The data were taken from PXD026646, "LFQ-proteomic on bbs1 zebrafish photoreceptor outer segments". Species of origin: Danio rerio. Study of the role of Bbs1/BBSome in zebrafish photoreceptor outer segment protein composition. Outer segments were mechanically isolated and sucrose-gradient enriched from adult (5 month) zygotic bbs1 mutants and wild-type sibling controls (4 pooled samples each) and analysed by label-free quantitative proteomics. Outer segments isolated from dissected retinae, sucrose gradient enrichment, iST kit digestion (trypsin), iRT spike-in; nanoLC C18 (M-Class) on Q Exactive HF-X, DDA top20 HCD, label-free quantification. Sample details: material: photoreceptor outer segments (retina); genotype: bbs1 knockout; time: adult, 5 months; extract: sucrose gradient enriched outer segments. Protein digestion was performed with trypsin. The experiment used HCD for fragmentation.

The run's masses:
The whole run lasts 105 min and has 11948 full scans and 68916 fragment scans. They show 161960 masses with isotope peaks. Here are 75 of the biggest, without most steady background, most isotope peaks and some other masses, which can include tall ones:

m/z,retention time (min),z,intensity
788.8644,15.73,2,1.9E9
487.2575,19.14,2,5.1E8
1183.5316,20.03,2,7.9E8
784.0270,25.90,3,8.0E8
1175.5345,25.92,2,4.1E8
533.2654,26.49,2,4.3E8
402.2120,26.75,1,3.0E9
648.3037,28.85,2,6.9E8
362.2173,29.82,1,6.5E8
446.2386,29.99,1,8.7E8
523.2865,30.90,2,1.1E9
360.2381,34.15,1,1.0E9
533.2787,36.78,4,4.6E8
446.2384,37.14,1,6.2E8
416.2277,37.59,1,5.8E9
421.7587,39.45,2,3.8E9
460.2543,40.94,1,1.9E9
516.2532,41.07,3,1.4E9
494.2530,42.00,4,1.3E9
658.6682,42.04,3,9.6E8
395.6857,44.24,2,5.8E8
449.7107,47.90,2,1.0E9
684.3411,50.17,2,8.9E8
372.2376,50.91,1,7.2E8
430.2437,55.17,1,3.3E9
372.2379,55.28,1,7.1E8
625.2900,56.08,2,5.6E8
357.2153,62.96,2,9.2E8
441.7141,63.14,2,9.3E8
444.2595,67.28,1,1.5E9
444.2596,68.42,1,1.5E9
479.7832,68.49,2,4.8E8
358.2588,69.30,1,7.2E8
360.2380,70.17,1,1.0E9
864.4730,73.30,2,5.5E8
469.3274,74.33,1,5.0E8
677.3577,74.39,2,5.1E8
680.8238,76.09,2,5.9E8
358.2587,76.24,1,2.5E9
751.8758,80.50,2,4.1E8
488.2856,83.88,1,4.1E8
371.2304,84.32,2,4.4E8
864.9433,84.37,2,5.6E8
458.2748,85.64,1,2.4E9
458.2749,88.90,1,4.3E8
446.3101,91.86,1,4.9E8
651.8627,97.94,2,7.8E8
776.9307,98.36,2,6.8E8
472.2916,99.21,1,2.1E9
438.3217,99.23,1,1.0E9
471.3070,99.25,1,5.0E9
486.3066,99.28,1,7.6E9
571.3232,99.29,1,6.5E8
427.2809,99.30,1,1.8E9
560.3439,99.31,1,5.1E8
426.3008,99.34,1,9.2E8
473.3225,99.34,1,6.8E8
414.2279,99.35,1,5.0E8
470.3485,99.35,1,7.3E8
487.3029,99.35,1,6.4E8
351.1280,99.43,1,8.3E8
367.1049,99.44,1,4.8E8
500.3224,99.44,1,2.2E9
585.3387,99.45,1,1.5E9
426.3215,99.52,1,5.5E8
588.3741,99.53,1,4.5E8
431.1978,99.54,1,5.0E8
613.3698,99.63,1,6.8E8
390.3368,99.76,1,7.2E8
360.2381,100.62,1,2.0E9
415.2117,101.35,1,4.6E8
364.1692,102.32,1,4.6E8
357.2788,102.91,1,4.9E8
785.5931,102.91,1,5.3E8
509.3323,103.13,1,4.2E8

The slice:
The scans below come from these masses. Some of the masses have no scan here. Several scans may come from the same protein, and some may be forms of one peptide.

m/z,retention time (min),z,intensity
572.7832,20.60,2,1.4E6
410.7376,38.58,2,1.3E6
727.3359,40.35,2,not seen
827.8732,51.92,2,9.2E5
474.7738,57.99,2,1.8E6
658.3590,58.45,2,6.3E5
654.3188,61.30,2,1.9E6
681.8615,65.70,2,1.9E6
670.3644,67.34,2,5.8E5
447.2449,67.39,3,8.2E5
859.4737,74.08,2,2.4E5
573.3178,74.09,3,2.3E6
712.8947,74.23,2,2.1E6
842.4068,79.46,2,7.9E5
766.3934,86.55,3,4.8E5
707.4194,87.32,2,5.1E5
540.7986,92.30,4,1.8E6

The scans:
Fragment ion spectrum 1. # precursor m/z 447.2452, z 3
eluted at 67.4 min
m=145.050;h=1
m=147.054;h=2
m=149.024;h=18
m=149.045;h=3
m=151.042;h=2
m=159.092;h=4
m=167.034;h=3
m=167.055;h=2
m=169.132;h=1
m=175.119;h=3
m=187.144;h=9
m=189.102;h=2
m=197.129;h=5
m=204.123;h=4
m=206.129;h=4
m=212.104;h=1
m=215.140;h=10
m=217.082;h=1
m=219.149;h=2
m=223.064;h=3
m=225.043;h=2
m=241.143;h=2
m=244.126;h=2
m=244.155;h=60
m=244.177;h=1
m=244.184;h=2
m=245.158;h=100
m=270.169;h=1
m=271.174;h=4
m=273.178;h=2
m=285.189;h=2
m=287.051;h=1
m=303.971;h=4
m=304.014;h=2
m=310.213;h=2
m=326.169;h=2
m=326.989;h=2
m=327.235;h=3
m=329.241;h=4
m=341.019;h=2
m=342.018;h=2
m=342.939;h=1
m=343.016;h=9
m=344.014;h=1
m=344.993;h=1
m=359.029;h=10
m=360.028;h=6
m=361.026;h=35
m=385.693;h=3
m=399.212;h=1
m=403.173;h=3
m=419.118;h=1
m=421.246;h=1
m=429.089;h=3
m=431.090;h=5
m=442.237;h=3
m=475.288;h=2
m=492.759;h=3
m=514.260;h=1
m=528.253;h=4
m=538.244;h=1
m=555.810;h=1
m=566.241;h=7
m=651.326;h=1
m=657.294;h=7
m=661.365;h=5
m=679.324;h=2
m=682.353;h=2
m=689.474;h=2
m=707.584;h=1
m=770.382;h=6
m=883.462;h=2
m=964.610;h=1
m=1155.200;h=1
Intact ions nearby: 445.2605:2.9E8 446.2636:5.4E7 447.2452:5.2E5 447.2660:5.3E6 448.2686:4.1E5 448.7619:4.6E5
Identified fragments: 175.12: y1, 215.14: a2, 385.69: y6²⁺, 399.21: y3, 442.24: y7²⁺, 492.76: y8²⁺, 528.25: y4, 657.29: y5, 770.38: y6, 883.46: y7
Call: EIITLLEESHR
Probability: 90%
From: UDP glucuronosyltransferase 5 family, polypeptide E1 isoform X1 (ugt5e1, A0A8M2BET4)

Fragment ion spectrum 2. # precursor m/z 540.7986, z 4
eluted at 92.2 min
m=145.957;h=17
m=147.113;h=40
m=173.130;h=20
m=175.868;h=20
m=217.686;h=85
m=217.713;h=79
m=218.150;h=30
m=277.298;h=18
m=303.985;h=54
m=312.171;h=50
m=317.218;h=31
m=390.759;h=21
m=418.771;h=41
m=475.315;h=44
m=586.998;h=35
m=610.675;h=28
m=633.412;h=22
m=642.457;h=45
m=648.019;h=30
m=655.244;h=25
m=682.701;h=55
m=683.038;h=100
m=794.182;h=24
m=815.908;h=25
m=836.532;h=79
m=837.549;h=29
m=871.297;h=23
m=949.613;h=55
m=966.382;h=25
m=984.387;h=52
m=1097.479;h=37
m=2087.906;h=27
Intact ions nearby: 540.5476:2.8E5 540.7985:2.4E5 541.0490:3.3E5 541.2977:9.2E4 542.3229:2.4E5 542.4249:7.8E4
Identified fragments: 147.11: y1, 173.13: a2, 218.15: y2, 317.22: y3, 418.77: y8²⁺, 475.32: y9²⁺, 587.00: y16³⁺, 610.68: y17³⁺, 642.46: y6, 648.02: b18³⁺, 682.70: y19³⁺, 683.04: y19³⁺ M+1, 815.91: b15²⁺, 836.53: y8, 949.61: y9, 966.38: b9-H2O, 984.39: b9, 1097.48: b10
Call: ISEAHDEDSLILGHLLVVAK as its M+1 isotope
Probability: 99%
From: Hint2 protein (hint2, A3KP93)

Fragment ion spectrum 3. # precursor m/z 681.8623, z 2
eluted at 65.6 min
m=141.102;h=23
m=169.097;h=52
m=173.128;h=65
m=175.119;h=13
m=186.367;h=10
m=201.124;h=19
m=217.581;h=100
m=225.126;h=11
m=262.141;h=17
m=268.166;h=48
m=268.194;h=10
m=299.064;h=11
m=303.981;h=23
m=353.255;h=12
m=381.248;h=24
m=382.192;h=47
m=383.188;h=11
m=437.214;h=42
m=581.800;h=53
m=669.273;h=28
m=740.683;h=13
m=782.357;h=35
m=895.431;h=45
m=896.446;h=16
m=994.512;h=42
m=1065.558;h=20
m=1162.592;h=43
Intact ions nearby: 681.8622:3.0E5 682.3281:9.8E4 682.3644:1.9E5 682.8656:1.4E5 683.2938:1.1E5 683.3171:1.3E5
Identified fragments: 141.10: int PA-CO, 169.10: int PA, 173.13: a2, 201.12: b2, 262.14: y2, 268.17: int VPA, 381.25: int PAVI, 581.80: y10²⁺, 669.27: y5, 782.36: y6, 895.43: y7, 994.51: y8, 1065.56: y9, 1162.59: y10
Call: TVPAVIIYEDDK
Probability: 99%
From: Hint2 protein (hint2, A3KP93)

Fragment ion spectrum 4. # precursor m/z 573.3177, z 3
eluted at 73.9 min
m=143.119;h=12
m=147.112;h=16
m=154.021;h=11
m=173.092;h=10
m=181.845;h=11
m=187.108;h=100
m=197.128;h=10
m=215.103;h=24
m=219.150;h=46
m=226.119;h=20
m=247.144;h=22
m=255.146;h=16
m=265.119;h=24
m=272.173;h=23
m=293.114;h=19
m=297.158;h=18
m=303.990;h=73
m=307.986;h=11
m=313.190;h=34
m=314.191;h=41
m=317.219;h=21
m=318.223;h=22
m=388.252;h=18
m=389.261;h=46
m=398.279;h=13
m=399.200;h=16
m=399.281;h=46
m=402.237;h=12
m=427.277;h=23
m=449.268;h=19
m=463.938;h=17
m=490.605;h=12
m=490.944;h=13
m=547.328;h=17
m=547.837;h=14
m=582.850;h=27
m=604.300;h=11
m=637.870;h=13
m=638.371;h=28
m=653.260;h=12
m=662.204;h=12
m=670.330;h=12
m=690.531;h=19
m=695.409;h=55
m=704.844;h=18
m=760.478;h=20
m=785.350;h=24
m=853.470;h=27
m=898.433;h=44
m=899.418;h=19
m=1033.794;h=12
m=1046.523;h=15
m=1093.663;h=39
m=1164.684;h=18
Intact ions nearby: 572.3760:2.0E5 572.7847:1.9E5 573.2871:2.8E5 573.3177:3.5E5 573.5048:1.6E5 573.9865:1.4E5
Identified fragments: 187.11: a2, 215.10: b2, 255.15: y2-NH3, 272.17: y2, 297.16: int PQA, 449.27: y7²⁺, 463.94: y12³⁺, 547.33: y9²⁺, 582.85: y10²⁺, 638.37: y11-NH3²⁺, 695.41: y12²⁺, 760.48: y6, 1093.66: y9, 1164.68: y10
Call: DVNPQAPVHYLVIPR
Probability: 99%
From: Hint2 protein (hint2, A3KP93)

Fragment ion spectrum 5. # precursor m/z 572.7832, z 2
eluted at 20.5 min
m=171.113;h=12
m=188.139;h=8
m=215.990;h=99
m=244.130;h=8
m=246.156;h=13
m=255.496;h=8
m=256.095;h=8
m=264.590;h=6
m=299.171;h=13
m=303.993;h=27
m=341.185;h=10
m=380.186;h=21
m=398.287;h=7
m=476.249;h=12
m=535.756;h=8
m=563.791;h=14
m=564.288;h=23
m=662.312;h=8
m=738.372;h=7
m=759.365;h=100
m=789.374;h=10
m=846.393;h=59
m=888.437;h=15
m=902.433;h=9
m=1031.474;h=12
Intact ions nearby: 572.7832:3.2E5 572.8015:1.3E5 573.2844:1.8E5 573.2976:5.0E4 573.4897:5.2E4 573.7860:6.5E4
Identified fragments: 171.11: b2, 246.16: y2, 299.17: b3, 380.19: y7²⁺, 476.25: y4, 662.31: y6, 759.37: y7, 846.39: y8, 1031.47: y10
Call: LGQSPADTEAR
Probability: 99%
From: Transporter (slc6a16b, F1Q9B5)

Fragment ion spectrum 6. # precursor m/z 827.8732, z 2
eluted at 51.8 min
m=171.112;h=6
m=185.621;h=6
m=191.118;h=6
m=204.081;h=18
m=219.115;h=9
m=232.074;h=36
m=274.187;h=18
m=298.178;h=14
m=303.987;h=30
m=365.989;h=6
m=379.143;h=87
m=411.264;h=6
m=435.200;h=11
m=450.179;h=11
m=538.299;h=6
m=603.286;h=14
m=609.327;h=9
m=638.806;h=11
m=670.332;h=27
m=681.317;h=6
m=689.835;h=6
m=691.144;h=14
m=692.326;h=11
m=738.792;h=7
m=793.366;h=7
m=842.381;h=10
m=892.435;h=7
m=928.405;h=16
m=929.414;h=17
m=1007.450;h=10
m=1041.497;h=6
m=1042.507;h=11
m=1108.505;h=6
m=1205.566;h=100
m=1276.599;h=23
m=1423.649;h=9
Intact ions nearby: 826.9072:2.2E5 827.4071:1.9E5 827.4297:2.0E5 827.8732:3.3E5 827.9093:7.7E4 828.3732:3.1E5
Identified fragments: 204.08: a2, 232.07: b2, 274.19: y2, 379.14: b3, 450.18: b4, 603.29: y11²⁺, 638.81: y12²⁺, 692.33: y6, 793.37: y7, 892.44: y8, 1007.45: y9, 1108.51: y10, 1205.57: y11, 1276.60: y12, 1423.65: y13
Call: C[Carbamidomethyl]AFAPTDVTSESDVR
Probability: 99%
From: 3-hydroxyacyl-CoA dehydrogenase type-2 (hsd17b10, Q5XJS8)

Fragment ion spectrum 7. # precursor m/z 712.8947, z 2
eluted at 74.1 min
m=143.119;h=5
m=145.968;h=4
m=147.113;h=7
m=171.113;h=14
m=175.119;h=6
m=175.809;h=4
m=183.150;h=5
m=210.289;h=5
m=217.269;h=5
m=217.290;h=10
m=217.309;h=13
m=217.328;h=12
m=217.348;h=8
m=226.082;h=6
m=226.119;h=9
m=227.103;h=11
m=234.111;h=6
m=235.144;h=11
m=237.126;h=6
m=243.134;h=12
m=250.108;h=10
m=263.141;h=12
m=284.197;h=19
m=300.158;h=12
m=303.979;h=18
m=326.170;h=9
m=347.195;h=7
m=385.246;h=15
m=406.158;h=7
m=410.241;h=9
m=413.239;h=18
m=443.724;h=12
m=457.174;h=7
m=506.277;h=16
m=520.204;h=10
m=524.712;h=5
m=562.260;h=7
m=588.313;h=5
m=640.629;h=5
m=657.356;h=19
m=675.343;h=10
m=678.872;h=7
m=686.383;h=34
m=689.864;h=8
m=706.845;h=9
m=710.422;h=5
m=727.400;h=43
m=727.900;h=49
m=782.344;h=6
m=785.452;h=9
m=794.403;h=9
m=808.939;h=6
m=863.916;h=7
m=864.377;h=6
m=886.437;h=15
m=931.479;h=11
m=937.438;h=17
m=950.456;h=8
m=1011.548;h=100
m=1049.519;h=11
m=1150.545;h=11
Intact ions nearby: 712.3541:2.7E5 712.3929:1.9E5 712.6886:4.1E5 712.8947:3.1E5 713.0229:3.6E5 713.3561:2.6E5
Identified fragments: 143.12: a2, 171.11: b2, 175.12: y1, 284.20: b3, 326.17: int PEV, 385.25: a4, 413.24: b4, 506.28: y9²⁺, 686.38: y6, 785.45: y7, 1011.55: y9
Call: LGLEPEVPLETAR as its M+1 isotope
Probability: 99%
From: Transporter (slc6a16b, F1Q9B5)

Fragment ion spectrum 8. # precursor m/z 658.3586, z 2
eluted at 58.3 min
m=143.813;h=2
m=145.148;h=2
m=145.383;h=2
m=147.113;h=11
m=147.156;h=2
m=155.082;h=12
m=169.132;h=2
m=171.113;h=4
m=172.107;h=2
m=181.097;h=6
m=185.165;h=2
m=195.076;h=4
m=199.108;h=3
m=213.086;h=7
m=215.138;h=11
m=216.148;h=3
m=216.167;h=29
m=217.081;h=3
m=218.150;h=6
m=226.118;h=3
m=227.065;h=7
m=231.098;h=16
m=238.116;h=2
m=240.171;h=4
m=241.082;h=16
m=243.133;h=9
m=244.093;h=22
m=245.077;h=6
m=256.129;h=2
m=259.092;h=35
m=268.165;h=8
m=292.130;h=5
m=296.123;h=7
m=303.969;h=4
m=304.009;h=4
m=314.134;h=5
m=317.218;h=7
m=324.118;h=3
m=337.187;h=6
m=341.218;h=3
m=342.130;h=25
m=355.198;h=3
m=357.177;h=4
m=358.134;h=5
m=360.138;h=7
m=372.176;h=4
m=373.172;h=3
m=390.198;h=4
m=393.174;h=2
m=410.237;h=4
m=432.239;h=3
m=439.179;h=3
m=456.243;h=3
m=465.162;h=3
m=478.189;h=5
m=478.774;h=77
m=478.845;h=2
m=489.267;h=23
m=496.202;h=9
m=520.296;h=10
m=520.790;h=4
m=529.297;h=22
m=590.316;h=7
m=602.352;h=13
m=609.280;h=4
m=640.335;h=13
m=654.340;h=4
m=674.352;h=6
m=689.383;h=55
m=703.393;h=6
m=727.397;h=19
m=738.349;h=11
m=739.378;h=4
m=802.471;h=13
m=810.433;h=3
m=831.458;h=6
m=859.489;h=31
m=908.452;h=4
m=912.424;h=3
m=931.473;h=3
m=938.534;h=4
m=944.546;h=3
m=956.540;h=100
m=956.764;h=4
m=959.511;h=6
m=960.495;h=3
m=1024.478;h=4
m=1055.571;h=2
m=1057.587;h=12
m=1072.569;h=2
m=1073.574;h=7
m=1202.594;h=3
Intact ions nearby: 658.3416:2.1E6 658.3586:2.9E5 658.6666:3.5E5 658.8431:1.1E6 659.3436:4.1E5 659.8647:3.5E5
Identified fragments: 147.11: y1, 215.14: a2, 243.13: b2, 372.18: b3, 373.17: y3-NH3, 390.20: y3, 489.27: y4, 590.32: y5, 703.39: y6, 831.46: y7, 944.55: y8, 1055.57: y9-H2O, 1073.57: y9
Call: IEELQLTVNEK
Probability: 90%
From: 26S proteasome regulatory subunit 8 (psmc5, Q6AZC1)

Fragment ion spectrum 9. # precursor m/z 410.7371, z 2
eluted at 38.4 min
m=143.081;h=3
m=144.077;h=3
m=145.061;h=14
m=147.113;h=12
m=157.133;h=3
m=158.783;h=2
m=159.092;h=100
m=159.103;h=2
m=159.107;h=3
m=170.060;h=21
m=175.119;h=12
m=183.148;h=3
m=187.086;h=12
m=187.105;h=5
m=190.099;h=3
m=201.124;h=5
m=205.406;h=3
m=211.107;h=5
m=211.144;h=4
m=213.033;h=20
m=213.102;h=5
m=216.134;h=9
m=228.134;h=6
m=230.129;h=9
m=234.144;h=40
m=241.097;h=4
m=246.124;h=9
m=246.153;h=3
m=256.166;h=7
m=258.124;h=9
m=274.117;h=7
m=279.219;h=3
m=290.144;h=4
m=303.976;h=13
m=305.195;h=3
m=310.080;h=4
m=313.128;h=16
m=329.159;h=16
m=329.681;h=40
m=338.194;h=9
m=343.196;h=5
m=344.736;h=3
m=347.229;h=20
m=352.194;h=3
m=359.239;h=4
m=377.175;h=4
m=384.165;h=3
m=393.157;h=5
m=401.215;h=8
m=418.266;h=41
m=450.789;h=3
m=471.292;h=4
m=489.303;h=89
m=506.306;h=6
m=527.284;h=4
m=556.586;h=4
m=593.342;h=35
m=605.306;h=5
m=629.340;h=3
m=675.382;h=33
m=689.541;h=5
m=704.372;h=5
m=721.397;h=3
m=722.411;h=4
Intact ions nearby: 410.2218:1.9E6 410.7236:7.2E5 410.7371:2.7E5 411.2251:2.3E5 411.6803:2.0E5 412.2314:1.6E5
Identified fragments: 175.12: y1, 211.11: b2-NH3, 228.13: b2, 246.15: y2, 352.19: y6-H2O²⁺, 359.24: y3, 506.31: y4, 593.34: y5, 704.37: y6-NH3, 721.40: y6
Call: VQSFLAR
Probability: 90%
From: 3-hydroxyacyl-CoA dehydrogenase type-2 (hsd17b10, Q5XJS8)

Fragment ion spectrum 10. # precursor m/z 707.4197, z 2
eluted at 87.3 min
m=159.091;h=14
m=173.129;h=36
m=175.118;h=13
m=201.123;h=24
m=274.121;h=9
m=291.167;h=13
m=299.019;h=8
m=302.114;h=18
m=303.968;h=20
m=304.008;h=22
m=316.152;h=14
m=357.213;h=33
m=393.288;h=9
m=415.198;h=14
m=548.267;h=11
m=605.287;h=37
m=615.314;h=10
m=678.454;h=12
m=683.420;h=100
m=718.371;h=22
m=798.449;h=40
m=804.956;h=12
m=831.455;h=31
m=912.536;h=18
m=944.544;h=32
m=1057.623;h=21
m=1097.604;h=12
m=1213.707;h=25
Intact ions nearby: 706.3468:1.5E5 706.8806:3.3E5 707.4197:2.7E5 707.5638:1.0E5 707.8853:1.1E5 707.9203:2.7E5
Identified fragments: 201.12: a2, 291.17: y3, 357.21: b3, 548.27: y6, 605.29: y7, 678.45: b6-H2O, 718.37: y8, 831.46: y9, 944.54: y10, 1057.62: y11
Call: EVKLLLLGAGESGK
Probability: 99%
From: Guanine nucleotide-binding protein G(i) subunit alpha-2 (gnai2b, Q7ZWI5)

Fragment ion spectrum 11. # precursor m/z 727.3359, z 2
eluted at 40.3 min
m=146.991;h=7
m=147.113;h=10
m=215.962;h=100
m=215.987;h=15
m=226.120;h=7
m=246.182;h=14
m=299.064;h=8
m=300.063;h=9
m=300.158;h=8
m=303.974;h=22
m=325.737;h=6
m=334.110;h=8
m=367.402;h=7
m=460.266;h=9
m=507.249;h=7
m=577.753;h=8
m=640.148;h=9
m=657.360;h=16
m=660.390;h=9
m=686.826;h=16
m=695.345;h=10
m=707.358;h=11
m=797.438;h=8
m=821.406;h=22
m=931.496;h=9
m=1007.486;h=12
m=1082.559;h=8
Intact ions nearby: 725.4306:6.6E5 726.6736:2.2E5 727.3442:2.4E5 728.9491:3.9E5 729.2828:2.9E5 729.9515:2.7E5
Identified fragments: 147.11: y1, 246.18: y2, 300.16: b3, 334.11: int GEM[Oxidation], 577.75: y10²⁺, 707.36: y7, 821.41: y8, 1007.49: y9
Call: LGEM[Oxidation]WNSSSAEVK
Probability: 99%
From: High mobility group box 1b (hmgb1b, X1WFI9)

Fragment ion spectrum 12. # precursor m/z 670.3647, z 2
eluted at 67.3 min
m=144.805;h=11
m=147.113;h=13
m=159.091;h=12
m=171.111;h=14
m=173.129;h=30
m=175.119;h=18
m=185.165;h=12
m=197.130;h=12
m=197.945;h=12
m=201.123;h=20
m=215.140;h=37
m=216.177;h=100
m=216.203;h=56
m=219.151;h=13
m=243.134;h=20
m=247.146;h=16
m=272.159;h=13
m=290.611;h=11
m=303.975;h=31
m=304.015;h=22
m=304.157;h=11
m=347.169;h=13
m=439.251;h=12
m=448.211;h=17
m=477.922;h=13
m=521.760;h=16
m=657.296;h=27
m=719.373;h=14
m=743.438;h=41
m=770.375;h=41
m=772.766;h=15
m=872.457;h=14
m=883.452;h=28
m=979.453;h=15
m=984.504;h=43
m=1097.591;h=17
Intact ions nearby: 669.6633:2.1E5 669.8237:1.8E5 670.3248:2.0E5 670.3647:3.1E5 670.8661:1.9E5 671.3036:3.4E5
Same neutral mass as scan 1, at another charge and at about the same time. Recurring here: that scan's y1, y5, y6 and y7.
Identified fragments: 175.12: y1, 215.14: a2, 243.13: b2, 439.25: b4-H2O, 657.30: y5, 770.38: y6, 883.45: y7, 984.50: y8, 1097.59: y9
Call: EIITLLEESHR
Probability: 99%
From: UDP glucuronosyltransferase 5 family, polypeptide E1 isoform X1 (ugt5e1, A0A8M2BET4)

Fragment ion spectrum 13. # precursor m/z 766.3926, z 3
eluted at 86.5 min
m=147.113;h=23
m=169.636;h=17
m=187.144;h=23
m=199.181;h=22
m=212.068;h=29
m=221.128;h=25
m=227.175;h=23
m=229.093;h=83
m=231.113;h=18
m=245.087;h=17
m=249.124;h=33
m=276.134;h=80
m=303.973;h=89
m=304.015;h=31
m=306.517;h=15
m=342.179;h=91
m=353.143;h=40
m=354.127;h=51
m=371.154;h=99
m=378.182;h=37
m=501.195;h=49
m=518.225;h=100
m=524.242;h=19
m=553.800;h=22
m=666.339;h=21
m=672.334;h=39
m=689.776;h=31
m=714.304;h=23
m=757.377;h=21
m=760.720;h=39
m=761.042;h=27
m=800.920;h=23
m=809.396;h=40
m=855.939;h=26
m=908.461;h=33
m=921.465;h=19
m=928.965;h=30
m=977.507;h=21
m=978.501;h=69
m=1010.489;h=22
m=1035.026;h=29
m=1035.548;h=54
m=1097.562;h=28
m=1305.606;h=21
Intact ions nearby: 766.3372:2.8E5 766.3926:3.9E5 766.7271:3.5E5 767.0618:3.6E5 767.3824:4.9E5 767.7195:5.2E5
Identified fragments: 147.11: y1, 212.07: b2-NH3, 229.09: b2, 342.18: b3, 553.80: y9²⁺, 666.34: y11-H2O²⁺, 672.33: y5, 760.72: prec-NH3³⁺, 809.40: y6, 855.94: y14-NH3²⁺, 908.46: y7, 928.97: y15²⁺, 978.50: y16²⁺, 1010.49: b17-NH3²⁺
Call: NNLVEQHIQDVVVHYTFNK
Probability: 90%
From: Dolichyl-diphosphooligosaccharide--protein glycosyltransferase subunit 1 (rpn1, Q8AYB9)

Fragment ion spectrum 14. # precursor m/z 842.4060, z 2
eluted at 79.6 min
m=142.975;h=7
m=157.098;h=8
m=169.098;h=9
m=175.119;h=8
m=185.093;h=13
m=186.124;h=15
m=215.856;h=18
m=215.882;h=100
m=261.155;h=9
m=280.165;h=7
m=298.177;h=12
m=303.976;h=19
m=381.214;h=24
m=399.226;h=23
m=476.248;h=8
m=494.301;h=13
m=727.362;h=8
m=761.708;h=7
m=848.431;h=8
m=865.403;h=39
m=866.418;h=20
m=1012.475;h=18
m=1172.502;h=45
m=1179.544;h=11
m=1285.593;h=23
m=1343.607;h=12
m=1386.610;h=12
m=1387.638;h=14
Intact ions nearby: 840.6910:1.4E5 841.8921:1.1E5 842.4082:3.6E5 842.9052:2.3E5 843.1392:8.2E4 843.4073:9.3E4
Identified fragments: 157.10: a2, 185.09: b2, 261.16: y2, 280.17: b3-H2O, 298.18: b3, 381.21: b4-H2O, 399.23: b4, 476.25: y5, 494.30: b5-H2O, 865.40: y8, 1012.48: y9, 1172.50: y10, 1285.59: y11, 1386.61: y12
Call: SPLTIC[Carbamidomethyl]FPEYSGANK
Probability: 99%
From: Guanine nucleotide-binding protein G(i) subunit alpha-2 (gnai2b, Q7ZWI5)

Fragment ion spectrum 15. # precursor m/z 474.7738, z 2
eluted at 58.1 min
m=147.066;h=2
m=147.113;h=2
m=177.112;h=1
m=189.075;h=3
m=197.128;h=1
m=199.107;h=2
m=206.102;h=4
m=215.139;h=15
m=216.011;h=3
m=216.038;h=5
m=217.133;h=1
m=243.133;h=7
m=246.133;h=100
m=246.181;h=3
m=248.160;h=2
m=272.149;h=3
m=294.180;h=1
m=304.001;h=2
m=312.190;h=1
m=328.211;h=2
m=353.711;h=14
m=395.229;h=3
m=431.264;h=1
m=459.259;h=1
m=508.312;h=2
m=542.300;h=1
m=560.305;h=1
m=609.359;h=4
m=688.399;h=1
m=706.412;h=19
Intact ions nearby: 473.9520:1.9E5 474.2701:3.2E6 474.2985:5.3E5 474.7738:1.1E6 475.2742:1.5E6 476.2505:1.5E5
Identified fragments: 147.11: y1, 215.14: a2, 243.13: b2, 248.16: y2, 312.19: a3, 353.71: y6²⁺, 395.23: y3, 459.26: int PTIF, 508.31: y4, 560.31: int PTIFT, 609.36: y5, 688.40: y6-H2O, 706.41: y6
Call: LEPTIFTK
Probability: 99%
From: Hint2 protein (hint2, A3KP93)

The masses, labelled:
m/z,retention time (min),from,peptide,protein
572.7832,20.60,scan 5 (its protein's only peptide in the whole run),LGQSPADTEAR,slc6a16b (rests on one peptide)
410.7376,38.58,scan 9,VQSFLAR,hsd17b10
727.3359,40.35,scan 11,LGEM[Oxidation]WNSSSAEVK,hmgb1b
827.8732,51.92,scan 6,C[Carbamidomethyl]AFAPTDVTSESDVR,hsd17b10
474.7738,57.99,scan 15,LEPTIFTK,hint2
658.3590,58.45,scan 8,IEELQLTVNEK,psmc5
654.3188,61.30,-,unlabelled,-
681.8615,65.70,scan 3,TVPAVIIYEDDK,hint2
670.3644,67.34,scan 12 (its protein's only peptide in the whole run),EIITLLEESHR,ugt5e1 (rests on one peptide)
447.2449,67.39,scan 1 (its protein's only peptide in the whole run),EIITLLEESHR,ugt5e1 (rests on one peptide)
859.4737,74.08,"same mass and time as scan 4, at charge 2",DVNPQAPVHYLVIPR,hint2
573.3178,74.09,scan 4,DVNPQAPVHYLVIPR,hint2
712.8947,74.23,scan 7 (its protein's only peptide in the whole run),LGLEPEVPLETAR as its M+1 isotope,slc6a16b (rests on one peptide)
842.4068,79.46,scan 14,SPLTIC[Carbamidomethyl]FPEYSGANK,gnai2b
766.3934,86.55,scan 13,NNLVEQHIQDVVVHYTFNK,rpn1
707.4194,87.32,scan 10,EVKLLLLGAGESGK,gnai2b
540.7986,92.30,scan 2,ISEAHDEDSLILGHLLVVAK as its M+1 isotope,hint2

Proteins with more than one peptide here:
- Scans 2, 3, 4 and 15: 4 peptides of Hint2 protein (hint2, A3KP93). These scans cover residues 49-56, 61-72, 78-92 and 98-117 of its 161 residues.
- Scans 5 and 7: 2 peptides of Transporter (slc6a16b, F1Q9B5). These scans cover residues 21-33 and 614-624 of its 676 residues.
- Scans 6 and 9: 2 peptides of 3-hydroxyacyl-CoA dehydrogenase type-2 (hsd17b10, Q5XJS8). These scans cover residues 57-71 and 212-218 of its 260 residues.
- Scans 10 and 14: 2 peptides of Guanine nucleotide-binding protein G(i) subunit alpha-2 (gnai2b, Q7ZWI5). These scans cover residues 25-38 and 274-288 of its 347 residues.